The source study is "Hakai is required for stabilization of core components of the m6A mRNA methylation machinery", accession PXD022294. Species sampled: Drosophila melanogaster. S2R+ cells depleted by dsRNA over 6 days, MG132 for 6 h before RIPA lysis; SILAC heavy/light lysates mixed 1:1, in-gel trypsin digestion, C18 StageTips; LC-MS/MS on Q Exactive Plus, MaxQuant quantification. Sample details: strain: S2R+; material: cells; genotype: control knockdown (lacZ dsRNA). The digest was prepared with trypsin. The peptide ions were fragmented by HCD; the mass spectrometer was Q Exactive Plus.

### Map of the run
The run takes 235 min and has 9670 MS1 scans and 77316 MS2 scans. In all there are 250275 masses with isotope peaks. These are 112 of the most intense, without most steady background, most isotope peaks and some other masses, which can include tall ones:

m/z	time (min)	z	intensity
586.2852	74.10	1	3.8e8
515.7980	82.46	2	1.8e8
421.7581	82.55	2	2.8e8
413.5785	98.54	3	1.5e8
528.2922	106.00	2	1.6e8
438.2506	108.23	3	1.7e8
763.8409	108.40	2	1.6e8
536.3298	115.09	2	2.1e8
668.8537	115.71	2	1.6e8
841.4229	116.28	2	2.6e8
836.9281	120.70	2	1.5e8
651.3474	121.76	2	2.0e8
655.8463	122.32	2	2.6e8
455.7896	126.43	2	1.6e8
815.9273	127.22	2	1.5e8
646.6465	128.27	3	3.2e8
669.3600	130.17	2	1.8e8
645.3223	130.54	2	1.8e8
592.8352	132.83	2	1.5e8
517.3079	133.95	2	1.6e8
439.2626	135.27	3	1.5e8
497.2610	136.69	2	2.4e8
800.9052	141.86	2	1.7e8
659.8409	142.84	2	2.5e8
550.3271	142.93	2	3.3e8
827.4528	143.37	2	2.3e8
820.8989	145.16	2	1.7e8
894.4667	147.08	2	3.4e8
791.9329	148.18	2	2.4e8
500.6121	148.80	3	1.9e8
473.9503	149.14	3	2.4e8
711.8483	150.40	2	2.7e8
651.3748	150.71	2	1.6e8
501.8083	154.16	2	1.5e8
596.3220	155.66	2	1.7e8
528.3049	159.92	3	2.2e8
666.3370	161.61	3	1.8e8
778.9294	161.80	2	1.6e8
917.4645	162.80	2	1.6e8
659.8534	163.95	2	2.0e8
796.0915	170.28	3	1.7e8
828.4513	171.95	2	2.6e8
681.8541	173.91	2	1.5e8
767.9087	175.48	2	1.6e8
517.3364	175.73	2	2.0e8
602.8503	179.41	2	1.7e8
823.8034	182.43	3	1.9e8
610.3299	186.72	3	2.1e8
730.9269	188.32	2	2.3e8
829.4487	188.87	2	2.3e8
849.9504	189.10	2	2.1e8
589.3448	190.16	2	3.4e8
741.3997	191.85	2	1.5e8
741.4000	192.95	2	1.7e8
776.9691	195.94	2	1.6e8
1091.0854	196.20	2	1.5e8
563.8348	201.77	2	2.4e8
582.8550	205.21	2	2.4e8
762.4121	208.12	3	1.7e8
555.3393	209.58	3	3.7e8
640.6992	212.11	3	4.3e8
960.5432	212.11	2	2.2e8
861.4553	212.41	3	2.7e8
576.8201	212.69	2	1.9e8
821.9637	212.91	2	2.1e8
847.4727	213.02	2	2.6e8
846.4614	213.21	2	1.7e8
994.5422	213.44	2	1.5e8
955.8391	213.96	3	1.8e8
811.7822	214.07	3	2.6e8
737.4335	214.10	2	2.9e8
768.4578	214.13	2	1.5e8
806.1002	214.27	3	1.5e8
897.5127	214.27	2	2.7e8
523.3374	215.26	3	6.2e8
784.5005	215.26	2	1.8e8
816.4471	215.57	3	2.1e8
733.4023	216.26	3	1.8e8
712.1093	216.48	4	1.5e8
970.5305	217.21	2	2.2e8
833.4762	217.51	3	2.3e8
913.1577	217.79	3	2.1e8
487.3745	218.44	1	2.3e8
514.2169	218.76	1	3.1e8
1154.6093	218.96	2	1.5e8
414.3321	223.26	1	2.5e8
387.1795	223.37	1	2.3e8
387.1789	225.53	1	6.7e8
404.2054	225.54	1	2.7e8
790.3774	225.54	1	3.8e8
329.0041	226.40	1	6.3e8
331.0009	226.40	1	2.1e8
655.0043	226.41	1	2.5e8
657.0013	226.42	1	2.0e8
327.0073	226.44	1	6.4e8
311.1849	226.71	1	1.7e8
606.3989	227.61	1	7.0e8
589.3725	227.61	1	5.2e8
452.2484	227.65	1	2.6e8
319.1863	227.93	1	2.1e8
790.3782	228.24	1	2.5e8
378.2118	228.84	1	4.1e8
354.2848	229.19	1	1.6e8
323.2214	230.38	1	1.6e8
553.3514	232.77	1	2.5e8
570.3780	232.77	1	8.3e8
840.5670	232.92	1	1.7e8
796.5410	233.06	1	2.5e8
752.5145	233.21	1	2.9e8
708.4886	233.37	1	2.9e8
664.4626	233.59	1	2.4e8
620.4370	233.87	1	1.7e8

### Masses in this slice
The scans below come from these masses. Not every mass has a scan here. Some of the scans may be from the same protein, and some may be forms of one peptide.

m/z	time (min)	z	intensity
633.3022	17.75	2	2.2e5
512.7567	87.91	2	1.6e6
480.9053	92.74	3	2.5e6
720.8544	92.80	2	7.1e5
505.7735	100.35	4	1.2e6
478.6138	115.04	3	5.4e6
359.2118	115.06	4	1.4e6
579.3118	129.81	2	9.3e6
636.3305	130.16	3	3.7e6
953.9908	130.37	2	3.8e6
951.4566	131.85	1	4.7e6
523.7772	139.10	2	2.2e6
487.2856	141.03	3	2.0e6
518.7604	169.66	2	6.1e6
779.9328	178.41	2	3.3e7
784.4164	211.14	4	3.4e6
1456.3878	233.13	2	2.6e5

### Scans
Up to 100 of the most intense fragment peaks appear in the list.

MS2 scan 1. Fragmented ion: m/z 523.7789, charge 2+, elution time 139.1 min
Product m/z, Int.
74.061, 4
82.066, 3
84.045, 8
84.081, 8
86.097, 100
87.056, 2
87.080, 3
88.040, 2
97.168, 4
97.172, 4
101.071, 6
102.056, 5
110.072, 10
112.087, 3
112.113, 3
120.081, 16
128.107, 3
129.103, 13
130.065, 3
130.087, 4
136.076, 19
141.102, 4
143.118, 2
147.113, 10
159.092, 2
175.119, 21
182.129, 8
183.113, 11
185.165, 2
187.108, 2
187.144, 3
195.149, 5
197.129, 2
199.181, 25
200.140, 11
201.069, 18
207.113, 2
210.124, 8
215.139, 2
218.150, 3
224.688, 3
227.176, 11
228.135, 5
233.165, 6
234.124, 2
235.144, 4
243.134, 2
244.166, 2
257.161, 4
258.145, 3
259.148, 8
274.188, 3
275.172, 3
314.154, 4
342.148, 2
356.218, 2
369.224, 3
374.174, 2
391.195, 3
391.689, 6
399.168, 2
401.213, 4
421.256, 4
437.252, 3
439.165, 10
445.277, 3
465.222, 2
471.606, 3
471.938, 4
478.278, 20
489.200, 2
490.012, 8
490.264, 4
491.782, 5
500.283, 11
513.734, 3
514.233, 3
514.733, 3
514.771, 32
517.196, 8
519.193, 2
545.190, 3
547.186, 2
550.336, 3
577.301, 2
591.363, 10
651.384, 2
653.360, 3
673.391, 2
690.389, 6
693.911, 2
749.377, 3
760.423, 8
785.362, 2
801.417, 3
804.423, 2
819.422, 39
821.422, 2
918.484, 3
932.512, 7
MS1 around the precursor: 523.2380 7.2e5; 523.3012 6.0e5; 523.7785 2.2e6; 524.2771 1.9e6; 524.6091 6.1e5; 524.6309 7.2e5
Rank 1: QVC(+125.05)LGFVR, probable, 90%
Source protein: FI22513p1 (Pdpr, Q9W4K8)
Assigned peaks: Imm-Q-NH3 at 84.05, Imm-L/I at 86.10, a1 at 101.07, Imm-R-NH3 at 112.09, Imm-F at 120.08, y1 at 175.12, a2 at 200.14, b2-H2O at 210.12, b2 at 228.14, y2-NH3 at 257.16, y2 at 274.19, internal C(+125.05)L-CO at 314.15, internal C(+125.05)L at 342.15, internal C(+125.05)LG at 399.17, y3 at 421.26, b3-NH3 at 439.17, y4 at 478.28, prec-H2O++ at 514.77, y5 at 591.36, y6 at 819.42, y7 at 918.48

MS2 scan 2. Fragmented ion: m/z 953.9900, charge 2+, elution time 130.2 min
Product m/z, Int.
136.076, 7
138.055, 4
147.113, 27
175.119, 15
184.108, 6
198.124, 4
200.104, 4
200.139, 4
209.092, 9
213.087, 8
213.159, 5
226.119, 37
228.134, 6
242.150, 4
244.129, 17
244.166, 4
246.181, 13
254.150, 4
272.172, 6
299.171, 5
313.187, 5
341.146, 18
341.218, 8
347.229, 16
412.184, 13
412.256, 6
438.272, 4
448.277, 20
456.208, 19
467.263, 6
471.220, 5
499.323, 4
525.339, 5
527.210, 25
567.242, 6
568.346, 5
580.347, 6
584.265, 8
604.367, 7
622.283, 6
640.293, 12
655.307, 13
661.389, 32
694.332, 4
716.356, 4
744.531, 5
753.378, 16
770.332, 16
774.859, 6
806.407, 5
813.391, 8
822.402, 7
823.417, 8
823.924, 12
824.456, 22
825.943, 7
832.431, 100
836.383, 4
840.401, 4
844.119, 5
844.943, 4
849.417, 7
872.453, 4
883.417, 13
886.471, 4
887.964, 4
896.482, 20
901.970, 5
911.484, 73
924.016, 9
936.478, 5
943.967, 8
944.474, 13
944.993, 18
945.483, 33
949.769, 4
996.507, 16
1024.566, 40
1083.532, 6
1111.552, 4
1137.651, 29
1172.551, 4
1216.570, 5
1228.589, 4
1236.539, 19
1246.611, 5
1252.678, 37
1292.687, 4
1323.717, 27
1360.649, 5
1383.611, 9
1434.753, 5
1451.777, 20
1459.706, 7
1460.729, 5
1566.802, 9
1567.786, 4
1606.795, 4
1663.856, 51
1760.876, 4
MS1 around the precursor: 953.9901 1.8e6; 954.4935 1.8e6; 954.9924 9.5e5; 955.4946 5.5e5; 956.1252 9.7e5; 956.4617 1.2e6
Rank 1: DKPDQADLLSYGGVTTVK, secure, 99%
Source protein: FI22513p1 (Pdpr, Q9W4K8)
Assigned peaks: Imm-Y at 136.08, y1 at 147.11, internal QA at 200.10, internal PD at 213.09, b2-H2O at 226.12, b2 at 244.13, y2 at 246.18, a3 at 313.19, internal PDQ at 341.15, y3 at 347.23, internal PDQA at 412.18, y4 at 448.28, b4 at 456.21, internal PDQAD at 527.21, b5-NH3 at 567.24, b5 at 584.27, y6 at 604.37, internal PDQADL at 640.29, b6 at 655.31, y7 at 661.39, b7 at 770.33, b16-H2O++ at 822.40, y16-NH3++ at 823.92, y8 at 824.46, y16++ at 832.43, b8 at 883.42, y17-NH3++ at 887.96, y17++ at 896.48, y9 at 911.48, prec-H2O++ at 944.99, prec-NH3++ at 945.48, b9 at 996.51, y10 at 1024.57, b10 at 1083.53, y11 at 1137.65, b11-H2O at 1228.59, y12 at 1252.68, y13 at 1323.72, b13 at 1360.65, y14-NH3 at 1434.75, y14 at 1451.78, b14 at 1459.71, y15 at 1566.80, y16 at 1663.86, b17 at 1760.88

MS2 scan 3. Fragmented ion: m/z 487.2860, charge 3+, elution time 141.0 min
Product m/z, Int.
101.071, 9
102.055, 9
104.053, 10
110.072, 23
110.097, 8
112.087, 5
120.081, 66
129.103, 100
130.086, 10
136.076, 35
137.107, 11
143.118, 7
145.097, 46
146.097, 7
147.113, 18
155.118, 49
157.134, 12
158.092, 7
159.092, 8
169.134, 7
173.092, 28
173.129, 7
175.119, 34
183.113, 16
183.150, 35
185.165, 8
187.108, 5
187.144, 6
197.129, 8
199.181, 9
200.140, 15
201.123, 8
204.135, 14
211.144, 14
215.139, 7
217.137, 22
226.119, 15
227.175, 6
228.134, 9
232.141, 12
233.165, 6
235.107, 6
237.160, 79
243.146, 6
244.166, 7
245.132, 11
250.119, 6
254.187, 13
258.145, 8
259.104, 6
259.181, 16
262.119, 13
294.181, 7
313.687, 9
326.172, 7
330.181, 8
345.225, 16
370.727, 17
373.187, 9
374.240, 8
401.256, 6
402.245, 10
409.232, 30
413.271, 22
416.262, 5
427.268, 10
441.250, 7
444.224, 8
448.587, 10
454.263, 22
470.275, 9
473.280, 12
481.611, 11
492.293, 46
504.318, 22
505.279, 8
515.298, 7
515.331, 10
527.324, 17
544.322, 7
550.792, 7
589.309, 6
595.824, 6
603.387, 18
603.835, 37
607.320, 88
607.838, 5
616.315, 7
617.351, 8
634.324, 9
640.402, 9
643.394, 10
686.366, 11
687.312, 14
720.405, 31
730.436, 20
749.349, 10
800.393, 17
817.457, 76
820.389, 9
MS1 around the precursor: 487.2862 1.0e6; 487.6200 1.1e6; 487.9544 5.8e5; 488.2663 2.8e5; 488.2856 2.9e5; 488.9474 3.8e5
Rank 1: (+26.02)-VKFNKPIDFIGR, probable, 85%
Source protein: FI22513p1 (Pdpr, Q9W4K8)
Assigned peaks: Imm-R-NH3 at 112.09, Imm-F at 120.08, y1-NH3 at 158.09, y1 at 175.12, y2 at 232.14, b2-NH3 at 237.16, b2 at 254.19, b5-NH3++ at 313.69, internal PID at 326.17, y3 at 345.23, b6++ at 370.73, b3 at 401.26, y7++ at 409.23, b7++ at 427.27, internal KPID at 454.26, y8++ at 473.28, prec-NH3+++ at 481.61, y4 at 492.29, b4 at 515.30, y5-H2O at 589.31, y10++ at 603.84, y5 at 607.32, b5 at 643.39, y6 at 720.41, y7 at 817.46

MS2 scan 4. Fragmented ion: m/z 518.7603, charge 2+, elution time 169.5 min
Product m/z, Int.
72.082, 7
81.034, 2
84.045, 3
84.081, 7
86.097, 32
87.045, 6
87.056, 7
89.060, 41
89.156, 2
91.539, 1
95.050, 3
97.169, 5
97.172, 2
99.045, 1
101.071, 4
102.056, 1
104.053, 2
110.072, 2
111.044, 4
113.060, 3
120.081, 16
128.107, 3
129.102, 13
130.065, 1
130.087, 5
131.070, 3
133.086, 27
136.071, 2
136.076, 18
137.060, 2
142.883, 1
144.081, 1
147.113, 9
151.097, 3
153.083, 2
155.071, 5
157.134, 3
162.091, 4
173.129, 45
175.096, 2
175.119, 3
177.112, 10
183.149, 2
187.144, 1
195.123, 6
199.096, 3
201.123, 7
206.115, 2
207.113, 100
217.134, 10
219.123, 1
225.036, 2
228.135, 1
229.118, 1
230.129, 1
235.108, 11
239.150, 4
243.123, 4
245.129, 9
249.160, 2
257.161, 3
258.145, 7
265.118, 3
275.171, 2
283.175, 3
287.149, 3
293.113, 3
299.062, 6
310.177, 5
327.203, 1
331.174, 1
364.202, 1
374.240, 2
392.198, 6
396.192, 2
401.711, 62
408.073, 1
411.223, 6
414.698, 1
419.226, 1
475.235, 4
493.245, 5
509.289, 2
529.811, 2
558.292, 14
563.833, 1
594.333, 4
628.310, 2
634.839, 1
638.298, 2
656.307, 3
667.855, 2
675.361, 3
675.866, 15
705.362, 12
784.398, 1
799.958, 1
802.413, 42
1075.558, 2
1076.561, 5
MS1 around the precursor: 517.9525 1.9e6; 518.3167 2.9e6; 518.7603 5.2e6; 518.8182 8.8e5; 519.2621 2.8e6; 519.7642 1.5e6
Rank 1: SFPFFTYK, secure, 99%
Source protein: FI22513p1 (Pdpr, Q9W4K8)
Assigned peaks: Imm-K-NH3 at 84.08, Imm-F at 120.08, y1-H2O at 129.10, y1-NH3 at 130.09, Imm-Y at 136.08, y1 at 147.11, a2 at 207.11, internal FP-CO at 217.13, b2 at 235.11, internal FP at 245.13, internal TY at 265.12, y2 at 310.18, internal FPF at 392.20, internal FFT at 396.19, y6++ at 401.71, y3 at 411.22, internal PFFT at 493.25, y4 at 558.29, internal PFFTY at 656.31, y5 at 705.36, y6-H2O at 784.40, y6 at 802.41

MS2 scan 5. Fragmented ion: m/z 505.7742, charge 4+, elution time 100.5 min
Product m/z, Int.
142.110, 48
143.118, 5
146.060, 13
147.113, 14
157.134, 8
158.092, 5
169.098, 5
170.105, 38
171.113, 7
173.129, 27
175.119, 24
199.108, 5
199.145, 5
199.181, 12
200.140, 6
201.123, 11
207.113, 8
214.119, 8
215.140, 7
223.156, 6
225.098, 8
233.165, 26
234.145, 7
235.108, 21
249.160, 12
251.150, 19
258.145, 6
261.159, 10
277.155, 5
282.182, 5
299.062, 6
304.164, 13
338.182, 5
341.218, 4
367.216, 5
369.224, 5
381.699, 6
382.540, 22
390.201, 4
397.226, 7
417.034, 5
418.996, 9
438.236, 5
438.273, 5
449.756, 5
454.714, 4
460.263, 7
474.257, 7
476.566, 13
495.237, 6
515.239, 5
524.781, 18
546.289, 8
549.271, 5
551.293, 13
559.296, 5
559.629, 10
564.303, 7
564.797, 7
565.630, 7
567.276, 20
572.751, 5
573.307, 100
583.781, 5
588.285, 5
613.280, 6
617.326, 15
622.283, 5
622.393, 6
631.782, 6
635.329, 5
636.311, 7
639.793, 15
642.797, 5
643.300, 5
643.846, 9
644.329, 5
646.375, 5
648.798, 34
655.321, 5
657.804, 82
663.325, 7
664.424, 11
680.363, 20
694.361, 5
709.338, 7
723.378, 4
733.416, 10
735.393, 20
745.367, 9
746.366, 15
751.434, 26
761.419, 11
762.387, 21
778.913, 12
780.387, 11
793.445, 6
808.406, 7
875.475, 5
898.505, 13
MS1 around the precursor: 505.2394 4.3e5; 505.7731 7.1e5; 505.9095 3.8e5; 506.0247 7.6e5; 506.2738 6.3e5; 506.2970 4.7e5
Rank 1: VNLHSPNLPTKFPDRER, secure, 99%
Source protein: FI22513p1 (Pdpr, Q9W4K8)
Assigned peaks: y1-NH3 at 158.09, y1 at 175.12, b2 at 214.12, y2 at 304.16, internal LHS at 338.18, b7++ at 381.70, y9+++ at 382.54, y3 at 460.26, y7++ at 474.26, y8++ at 524.78, b5 at 551.29, y9-H2O++ at 564.30, y9-NH3++ at 564.80, y9++ at 573.31, y5-NH3 at 655.32, y12++ at 735.39, b7-NH3 at 745.37, b7 at 762.39, y13++ at 778.91, b8 at 875.48

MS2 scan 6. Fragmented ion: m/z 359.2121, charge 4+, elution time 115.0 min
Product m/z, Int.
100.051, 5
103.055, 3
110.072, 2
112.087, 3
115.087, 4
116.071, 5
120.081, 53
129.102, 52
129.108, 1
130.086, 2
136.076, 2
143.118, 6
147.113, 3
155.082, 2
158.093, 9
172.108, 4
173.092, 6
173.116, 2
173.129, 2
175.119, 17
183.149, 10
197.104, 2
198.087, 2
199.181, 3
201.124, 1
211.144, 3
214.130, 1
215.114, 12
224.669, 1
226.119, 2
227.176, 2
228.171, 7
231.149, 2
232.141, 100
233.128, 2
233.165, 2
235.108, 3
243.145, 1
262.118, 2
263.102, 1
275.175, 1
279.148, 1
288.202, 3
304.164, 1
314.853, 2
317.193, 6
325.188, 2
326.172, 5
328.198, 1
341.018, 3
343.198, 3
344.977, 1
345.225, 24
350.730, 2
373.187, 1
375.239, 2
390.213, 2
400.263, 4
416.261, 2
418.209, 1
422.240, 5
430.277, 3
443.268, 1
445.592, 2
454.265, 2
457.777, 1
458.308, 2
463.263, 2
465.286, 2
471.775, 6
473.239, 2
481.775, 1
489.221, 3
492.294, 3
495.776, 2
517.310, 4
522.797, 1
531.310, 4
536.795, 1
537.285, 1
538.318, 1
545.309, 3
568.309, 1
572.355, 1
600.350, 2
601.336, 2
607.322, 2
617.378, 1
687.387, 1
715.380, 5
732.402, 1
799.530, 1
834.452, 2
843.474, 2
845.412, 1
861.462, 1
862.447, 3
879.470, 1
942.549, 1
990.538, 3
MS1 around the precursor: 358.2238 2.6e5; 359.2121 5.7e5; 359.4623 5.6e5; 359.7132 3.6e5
Against scan 3, this peptide measures about 26.02 Da lighter. Recurring here: scan 3's y1, y2, y3, y4 and y5. Shifted by that mass: that scan's b2 to 228.17, b3 to 375.24, b5 to 617.38.
Rank 1: VKFNKPIDFIGR, secure, 99%
Source protein: FI22513p1 (Pdpr, Q9W4K8)
Assigned peaks: Imm-R-NH3 at 112.09, Imm-F at 120.08, y1-NH3 at 158.09, y3++ at 173.12, y1 at 175.12, b2-NH3 at 211.14, y2-H2O at 214.13, y2-NH3 at 215.11, b2 at 228.17, y2 at 232.14, internal DF-CO at 235.11, internal NK at 243.15, internal FN at 262.12, internal DF at 263.10, y5++ at 304.16, b8+++ at 314.85, internal PID at 326.17, y3-NH3 at 328.20, y3 at 345.23, b3 at 375.24, internal KFN at 390.21, y11+++ at 445.59, internal KPID at 454.27, b8-NH3++ at 463.26, b8++ at 471.78, internal PIDF at 473.24, y4 at 492.29, b9-NH3++ at 536.80, b9++ at 545.31, b5-NH3 at 600.35, y5 at 607.32, b5 at 617.38, b8 at 942.55

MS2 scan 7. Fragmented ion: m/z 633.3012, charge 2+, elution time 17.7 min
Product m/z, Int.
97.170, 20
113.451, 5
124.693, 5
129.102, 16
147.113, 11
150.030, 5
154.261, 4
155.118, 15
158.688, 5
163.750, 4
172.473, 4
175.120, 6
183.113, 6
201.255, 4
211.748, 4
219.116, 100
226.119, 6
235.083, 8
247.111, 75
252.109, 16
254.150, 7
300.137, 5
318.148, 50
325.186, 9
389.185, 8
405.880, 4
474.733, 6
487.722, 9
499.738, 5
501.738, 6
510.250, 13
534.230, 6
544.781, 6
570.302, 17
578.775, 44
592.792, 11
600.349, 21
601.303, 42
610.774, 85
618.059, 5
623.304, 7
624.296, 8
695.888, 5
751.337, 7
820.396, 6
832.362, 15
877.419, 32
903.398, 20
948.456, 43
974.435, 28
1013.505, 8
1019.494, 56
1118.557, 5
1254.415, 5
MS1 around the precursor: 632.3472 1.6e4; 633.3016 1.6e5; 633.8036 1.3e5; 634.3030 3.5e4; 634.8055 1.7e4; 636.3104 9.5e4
Rank 1: no reliable match

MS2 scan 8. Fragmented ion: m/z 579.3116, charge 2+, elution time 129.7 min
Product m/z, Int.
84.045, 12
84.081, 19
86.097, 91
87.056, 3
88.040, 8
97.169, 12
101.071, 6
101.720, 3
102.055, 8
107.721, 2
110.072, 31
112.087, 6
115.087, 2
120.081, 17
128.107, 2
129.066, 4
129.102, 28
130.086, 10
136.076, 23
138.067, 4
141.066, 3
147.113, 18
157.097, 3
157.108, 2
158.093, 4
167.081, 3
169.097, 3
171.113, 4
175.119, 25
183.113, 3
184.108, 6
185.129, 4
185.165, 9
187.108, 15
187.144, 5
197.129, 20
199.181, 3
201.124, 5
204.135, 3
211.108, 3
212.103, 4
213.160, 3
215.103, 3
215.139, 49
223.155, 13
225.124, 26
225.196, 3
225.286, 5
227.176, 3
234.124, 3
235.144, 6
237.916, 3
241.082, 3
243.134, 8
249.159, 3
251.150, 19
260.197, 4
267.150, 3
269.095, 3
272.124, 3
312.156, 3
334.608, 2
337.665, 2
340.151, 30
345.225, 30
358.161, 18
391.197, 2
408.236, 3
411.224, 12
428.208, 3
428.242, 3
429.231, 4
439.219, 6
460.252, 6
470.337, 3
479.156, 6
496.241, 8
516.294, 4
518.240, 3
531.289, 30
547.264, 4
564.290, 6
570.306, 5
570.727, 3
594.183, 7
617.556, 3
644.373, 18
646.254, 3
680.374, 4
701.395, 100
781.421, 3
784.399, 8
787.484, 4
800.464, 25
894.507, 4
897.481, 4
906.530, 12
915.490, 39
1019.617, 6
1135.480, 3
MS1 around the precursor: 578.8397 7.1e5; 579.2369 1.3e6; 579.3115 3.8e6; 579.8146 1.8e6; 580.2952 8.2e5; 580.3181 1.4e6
Rank 1: ELDVGLADGIR, secure, 99%
Source protein: FI22513p1 (Pdpr, Q9W4K8)
Assigned peaks: Imm-E-H2O at 84.05, Imm-L/I at 86.10, Imm-D at 88.04, a1 at 102.06, Imm-R-NH3 at 112.09, internal VG-CO at 129.10, internal VG at 157.10, y1-H2O at 157.11, y1-NH3 at 158.09, internal GL at 171.11, y1 at 175.12, internal LA at 185.13, internal DV-CO at 187.11, internal DV at 215.10, a2 at 215.14, b2-H2O at 225.12, b2 at 243.13, internal DVG at 272.12, b3-H2O at 340.15, y3 at 345.23, b3 at 358.16, b4-H2O at 439.22, y4 at 460.25, b5-H2O at 496.24, y5 at 531.29, prec-H2O++ at 570.31, y6 at 644.37, y7 at 701.40, y8 at 800.46, y9-H2O at 897.48, y9 at 915.49

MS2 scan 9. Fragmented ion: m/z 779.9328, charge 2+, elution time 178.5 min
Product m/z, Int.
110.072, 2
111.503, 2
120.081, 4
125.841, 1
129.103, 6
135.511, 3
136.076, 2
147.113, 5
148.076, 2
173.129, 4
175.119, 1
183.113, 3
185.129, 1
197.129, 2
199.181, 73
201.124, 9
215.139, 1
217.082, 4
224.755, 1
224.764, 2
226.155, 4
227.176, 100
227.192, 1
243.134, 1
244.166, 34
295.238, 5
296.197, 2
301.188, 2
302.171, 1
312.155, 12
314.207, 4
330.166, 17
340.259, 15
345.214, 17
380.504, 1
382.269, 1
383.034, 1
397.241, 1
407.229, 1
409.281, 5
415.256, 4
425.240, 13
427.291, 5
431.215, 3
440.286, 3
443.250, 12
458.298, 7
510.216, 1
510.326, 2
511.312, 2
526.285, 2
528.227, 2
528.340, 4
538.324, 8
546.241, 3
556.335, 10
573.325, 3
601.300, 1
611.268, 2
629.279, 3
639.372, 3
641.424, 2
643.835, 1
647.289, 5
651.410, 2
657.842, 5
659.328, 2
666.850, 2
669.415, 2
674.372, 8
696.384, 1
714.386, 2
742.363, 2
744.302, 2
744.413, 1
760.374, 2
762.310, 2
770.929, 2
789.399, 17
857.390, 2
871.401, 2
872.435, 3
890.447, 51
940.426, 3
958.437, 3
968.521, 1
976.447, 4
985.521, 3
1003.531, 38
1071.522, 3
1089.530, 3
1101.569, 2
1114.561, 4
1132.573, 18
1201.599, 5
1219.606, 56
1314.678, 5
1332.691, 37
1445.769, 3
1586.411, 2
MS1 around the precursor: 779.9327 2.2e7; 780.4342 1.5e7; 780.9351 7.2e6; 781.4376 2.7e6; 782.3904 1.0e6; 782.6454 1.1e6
Rank 1: ILLSELTDTDLTPK, secure, 99%
Source protein: FI22513p1 (Pdpr, Q9W4K8)
Assigned peaks: y1-H2O at 129.10, y1 at 147.11, internal LS-CO at 173.13, internal LS-H2O at 183.11, internal LT-H2O at 197.13, a2 at 199.18, internal LS at 201.12, internal LT at 215.14, internal SE at 217.08, y2-H2O at 226.16, b2 at 227.18, internal EL at 243.13, y2 at 244.17, internal LLS-H2O at 296.20, internal LSE-H2O at 312.16, internal LLS at 314.21, internal LSE at 330.17, b3 at 340.26, y3 at 345.21, b4-H2O at 409.28, b4 at 427.29, internal SELT at 431.22, y4-H2O at 440.29, internal LLSE at 443.25, y4 at 458.30, a5 at 528.34, b5-H2O at 538.32, b5 at 556.34, y5 at 573.33, y11-H2O++ at 601.30, a6 at 641.42, b6-H2O at 651.41, y12-H2O++ at 657.84, y12++ at 666.85, b6 at 669.42, y6 at 674.37, y13-H2O++ at 714.39, prec-H2O++ at 770.93, y7 at 789.40, y8-H2O at 872.44, y8 at 890.45, y9-H2O at 985.52, y9 at 1003.53, b10 at 1101.57, y10-H2O at 1114.56, y10 at 1132.57, y11-H2O at 1201.60, y11 at 1219.61, y12-H2O at 1314.68, y12 at 1332.69, y13 at 1445.77

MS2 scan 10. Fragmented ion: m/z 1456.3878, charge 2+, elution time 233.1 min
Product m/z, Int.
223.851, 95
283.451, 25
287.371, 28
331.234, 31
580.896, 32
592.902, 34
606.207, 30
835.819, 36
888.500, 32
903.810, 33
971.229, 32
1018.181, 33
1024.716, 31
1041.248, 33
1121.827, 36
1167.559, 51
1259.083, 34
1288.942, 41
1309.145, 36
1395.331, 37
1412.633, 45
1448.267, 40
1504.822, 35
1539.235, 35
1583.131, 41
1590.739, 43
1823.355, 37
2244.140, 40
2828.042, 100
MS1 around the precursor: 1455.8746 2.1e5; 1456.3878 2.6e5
Rank 1: no reliable match

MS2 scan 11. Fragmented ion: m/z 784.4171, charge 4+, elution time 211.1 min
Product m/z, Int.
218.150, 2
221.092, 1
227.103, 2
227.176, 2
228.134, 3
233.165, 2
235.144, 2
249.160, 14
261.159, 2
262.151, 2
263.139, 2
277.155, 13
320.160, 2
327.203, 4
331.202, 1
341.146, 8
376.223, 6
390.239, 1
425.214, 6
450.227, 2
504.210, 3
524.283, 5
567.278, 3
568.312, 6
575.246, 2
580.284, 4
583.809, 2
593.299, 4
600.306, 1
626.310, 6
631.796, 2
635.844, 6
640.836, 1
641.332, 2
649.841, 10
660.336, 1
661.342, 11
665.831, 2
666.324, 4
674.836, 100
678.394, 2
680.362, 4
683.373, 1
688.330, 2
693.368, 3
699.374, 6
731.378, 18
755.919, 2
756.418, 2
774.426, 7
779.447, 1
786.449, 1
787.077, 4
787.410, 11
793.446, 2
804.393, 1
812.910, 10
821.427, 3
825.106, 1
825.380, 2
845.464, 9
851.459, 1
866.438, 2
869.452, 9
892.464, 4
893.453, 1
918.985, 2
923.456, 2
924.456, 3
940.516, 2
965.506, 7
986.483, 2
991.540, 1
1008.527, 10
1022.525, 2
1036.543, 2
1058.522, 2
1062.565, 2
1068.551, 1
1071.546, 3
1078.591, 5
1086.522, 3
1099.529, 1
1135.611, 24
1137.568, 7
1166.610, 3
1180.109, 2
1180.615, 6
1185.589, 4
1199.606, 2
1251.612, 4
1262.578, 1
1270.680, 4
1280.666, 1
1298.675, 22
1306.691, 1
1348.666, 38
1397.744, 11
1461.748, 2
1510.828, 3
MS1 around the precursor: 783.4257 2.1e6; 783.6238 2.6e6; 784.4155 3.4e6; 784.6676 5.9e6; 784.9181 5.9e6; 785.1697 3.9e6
Rank 1: VLNITHTGELGYVLYIPNEYALHVYSR, probable, 90%
Source protein: FI22513p1 (Pdpr, Q9W4K8)
Assigned peaks: internal GY at 221.09, internal LN at 228.13, internal YV-CO at 235.14, internal LY-CO at 249.16, y2 at 262.15, internal YV at 263.14, internal LY at 277.16, internal GYV at 320.16, b3 at 327.20, internal PNE at 341.15, internal YVL at 376.22, internal LYI at 390.24, y3 at 425.21, y11+++ at 450.23, internal PNEY at 504.21, y4 at 524.28, b11++ at 568.31, internal PNEYA at 575.25, y10++ at 626.31, b12-H2O++ at 640.84, b12-NH3++ at 641.33, b12++ at 649.84, y5 at 661.34, y11-H2O++ at 665.83, y11-NH3++ at 666.32, y11++ at 674.84, b6 at 678.39, internal PNEYAL at 688.33, b13++ at 699.37, y12++ at 731.38, b14++ at 755.92, y6-H2O at 756.42, y6 at 774.43, b7 at 779.45, y13-NH3++ at 804.39, y13++ at 812.91, y7 at 845.46, y14++ at 869.45, y15++ at 918.99, b9 at 965.51, y8 at 1008.53, b10 at 1078.59, b11 at 1135.61, y9 at 1137.57, y10 at 1251.61, a12 at 1270.68, b12-H2O at 1280.67, b12 at 1298.68, y11 at 1348.67, b13 at 1397.74, y12 at 1461.75, b14 at 1510.83

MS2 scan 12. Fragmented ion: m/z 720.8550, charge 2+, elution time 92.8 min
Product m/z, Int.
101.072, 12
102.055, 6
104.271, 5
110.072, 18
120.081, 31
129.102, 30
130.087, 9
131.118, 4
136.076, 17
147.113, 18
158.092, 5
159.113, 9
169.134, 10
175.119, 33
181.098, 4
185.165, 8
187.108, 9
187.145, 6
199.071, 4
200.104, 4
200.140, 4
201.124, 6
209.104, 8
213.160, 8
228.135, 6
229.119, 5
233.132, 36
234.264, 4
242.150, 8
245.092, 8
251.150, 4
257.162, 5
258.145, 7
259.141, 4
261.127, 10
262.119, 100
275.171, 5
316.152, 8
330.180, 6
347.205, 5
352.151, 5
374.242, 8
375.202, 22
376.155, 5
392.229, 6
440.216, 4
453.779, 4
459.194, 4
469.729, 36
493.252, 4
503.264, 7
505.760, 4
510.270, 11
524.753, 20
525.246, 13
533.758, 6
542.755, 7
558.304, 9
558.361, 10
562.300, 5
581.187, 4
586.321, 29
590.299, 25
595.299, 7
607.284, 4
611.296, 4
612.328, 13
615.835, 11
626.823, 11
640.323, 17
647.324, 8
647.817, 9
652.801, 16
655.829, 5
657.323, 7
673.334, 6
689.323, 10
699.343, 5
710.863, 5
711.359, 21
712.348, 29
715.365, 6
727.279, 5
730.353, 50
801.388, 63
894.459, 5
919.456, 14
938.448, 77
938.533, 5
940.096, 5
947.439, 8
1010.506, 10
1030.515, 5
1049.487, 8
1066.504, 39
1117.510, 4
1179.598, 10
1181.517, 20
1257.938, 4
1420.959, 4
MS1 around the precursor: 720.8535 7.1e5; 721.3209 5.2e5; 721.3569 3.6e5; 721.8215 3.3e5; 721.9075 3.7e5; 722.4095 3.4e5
Rank 1: FNIQHAGYYATR, secure, 99%
Source protein: FI22513p1 (Pdpr, Q9W4K8)
Assigned peaks: Imm-Q at 101.07, Imm-H at 110.07, Imm-F at 120.08, Imm-Y at 136.08, y1-NH3 at 158.09, y1 at 175.12, internal NI-CO at 200.14, internal HA at 209.10, internal NI at 228.14, internal IQ at 242.15, b2-NH3 at 245.09, y2-NH3 at 259.14, b2 at 262.12, y3-NH3 at 330.18, y3 at 347.21, b3 at 375.20, y8++ at 469.73, internal NIQH at 493.25, b4 at 503.26, y4 at 510.27, y9-H2O++ at 524.75, y9-NH3++ at 525.25, y9++ at 533.76, y10++ at 590.30, a5 at 612.33, b5 at 640.32, y11++ at 647.32, y5 at 673.33, b6 at 711.36, prec-NH3++ at 712.35, y6 at 730.35, y7 at 801.39, y8 at 938.45, y9-NH3 at 1049.49, y9 at 1066.50, y10 at 1179.60
Another precursor seems to contribute: M(+15.99)IDM(+15.99)GFEPDVQK/2 at m/z 721.32, with y1 at 147.11, b2 at 261.13, y2 at 275.17, y3 at 374.24, b3 at 376.16, y5 at 586.32, y6 at 715.37, b6 at 727.28, y8 at 919.46, y10 at 1181.52

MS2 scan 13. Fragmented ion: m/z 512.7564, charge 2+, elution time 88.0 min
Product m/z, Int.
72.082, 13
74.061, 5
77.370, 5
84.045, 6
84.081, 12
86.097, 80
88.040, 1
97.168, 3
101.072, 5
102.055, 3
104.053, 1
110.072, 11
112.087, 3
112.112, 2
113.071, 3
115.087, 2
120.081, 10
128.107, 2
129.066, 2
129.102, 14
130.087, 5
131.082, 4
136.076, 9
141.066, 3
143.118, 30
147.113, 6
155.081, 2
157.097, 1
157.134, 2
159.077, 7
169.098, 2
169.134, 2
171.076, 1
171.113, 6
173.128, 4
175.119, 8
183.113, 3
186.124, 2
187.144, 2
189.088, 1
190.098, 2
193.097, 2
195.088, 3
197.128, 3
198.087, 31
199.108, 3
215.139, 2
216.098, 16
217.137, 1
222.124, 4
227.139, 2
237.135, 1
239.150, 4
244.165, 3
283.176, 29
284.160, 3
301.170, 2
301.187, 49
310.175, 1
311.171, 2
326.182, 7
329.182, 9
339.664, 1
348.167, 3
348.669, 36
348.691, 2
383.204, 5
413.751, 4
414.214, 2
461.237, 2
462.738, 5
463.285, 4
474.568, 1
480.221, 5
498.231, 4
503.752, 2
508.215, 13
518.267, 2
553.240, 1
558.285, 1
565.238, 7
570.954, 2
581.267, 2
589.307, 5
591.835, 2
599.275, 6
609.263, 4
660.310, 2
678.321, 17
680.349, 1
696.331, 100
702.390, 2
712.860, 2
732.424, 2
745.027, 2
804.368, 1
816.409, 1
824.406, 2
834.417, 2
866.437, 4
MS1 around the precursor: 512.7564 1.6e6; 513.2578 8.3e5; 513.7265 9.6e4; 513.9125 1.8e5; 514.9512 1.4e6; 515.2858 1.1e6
Rank 1: GTGIPTDGHGL, secure, 99%
Source protein: FI22513p1 (Pdpr, Q9W4K8)
Assigned peaks: Imm-T at 74.06, Imm-L/I at 86.10, Imm-D at 88.04, Imm-H at 110.07, a2 at 131.08, b2-H2O at 141.07, b2 at 159.08, y2-H2O at 171.11, internal GH at 195.09, b3-H2O at 198.09, internal PT at 199.11, b3 at 216.10, a4 at 301.19, b4-H2O at 311.17, y3 at 326.18, b4 at 329.18, y7-H2O++ at 339.66, y7++ at 348.67, y4 at 383.20, y5-H2O at 480.22, y5 at 498.23, prec-H2O++ at 503.75, internal PTDGH at 508.22, internal PTDGHG at 565.24, y6-H2O at 581.27, y6 at 599.28, y7-H2O at 678.32, y7 at 696.33, y9 at 866.44
Another precursor seems to contribute: AGDKVSFQIATNQR/3 at m/z 512.27, with b2 at 129.07, y1 at 175.12, y4 at 518.27, b6 at 558.29, y5 at 589.31, y6 at 702.39

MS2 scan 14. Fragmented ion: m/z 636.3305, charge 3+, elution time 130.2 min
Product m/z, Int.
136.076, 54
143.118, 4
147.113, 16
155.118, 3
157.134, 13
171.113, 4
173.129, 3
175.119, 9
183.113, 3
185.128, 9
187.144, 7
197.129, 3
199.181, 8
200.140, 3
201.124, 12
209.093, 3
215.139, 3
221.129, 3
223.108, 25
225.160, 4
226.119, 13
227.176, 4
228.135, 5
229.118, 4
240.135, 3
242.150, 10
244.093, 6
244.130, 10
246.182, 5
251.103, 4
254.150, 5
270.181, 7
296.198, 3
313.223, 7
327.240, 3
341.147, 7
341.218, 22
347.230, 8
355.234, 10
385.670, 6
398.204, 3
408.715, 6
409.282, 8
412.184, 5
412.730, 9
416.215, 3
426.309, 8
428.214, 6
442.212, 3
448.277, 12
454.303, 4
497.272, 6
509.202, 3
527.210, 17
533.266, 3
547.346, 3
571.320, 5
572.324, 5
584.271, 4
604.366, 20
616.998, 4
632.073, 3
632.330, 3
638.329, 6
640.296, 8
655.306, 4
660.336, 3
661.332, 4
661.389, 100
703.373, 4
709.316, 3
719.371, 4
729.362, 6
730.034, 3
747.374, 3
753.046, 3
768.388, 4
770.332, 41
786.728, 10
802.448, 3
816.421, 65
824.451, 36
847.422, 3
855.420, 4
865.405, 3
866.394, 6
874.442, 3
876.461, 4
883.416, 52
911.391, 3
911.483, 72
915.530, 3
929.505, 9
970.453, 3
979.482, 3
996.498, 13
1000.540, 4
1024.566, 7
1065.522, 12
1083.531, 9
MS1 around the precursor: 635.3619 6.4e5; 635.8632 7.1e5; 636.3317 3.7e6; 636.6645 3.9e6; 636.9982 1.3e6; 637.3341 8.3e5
Same neutral mass as scan 2, in a different charge state and at about the same time. The peaks in common include scan 2's y2, y3, y4, y6, y7, y8, y9 and y10.
Rank 1: DKPDQADLLSYGGVTTVK, secure, 99%
Source protein: FI22513p1 (Pdpr, Q9W4K8)
Assigned peaks: Imm-Y at 136.08, y1 at 147.11, internal LS-CO at 173.13, internal LS-H2O at 183.11, internal LL-CO at 199.18, internal LS at 201.12, internal SY-CO at 223.11, b2-H2O at 226.12, internal LL at 227.18, internal DL at 229.12, internal DQ at 244.09, b2 at 244.13, y2 at 246.18, internal SY at 251.10, internal PDQ at 341.15, y3 at 347.23, b7++ at 385.67, internal PDQA at 412.18, y8++ at 412.73, internal QADL at 428.21, b8++ at 442.21, y4 at 448.28, internal PDQAD at 527.21, b10-H2O++ at 533.27, y5 at 547.35, b5 at 584.27, y6 at 604.37, internal PDQADL at 640.30, b6 at 655.31, y7 at 661.39, b7 at 770.33, y8 at 824.45, a8 at 855.42, b8-H2O at 865.41, b8-NH3 at 866.39, b8 at 883.42, y9 at 911.48, b9-NH3 at 979.48, b9 at 996.50, y10 at 1024.57, b10-H2O at 1065.52, b10 at 1083.53

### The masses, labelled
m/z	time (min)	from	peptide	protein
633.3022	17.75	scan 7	unlabelled	-
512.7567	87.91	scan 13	GTGIPTDGHGL	Pdpr
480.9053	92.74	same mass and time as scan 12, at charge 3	FNIQHAGYYATR	Pdpr
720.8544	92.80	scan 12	FNIQHAGYYATR	Pdpr
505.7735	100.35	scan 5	VNLHSPNLPTKFPDRER	Pdpr
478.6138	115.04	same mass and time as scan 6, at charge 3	VKFNKPIDFIGR	Pdpr
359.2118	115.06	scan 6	VKFNKPIDFIGR	Pdpr
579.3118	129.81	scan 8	ELDVGLADGIR	Pdpr
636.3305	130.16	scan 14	DKPDQADLLSYGGVTTVK	Pdpr
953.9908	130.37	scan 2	DKPDQADLLSYGGVTTVK	Pdpr
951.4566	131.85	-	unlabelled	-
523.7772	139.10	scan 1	QVC(+125.05)LGFVR	Pdpr
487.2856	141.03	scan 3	(+26.02)-VKFNKPIDFIGR	Pdpr
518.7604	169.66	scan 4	SFPFFTYK	Pdpr
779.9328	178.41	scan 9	ILLSELTDTDLTPK	Pdpr
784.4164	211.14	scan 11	VLNITHTGELGYVLYIPNEYALHVYSR	Pdpr
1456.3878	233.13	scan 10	unlabelled	-

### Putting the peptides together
- Scans 1, 2, 3, 4, 5, 6, 8, 9, 11, 12, 13 and 14: 10 peptides of FI22513p1 (Pdpr, Q9W4K8). These scans cover residues 668-727, 735-746, 776-787, 846-853, 887-903 and 911-939 of its 939 residues.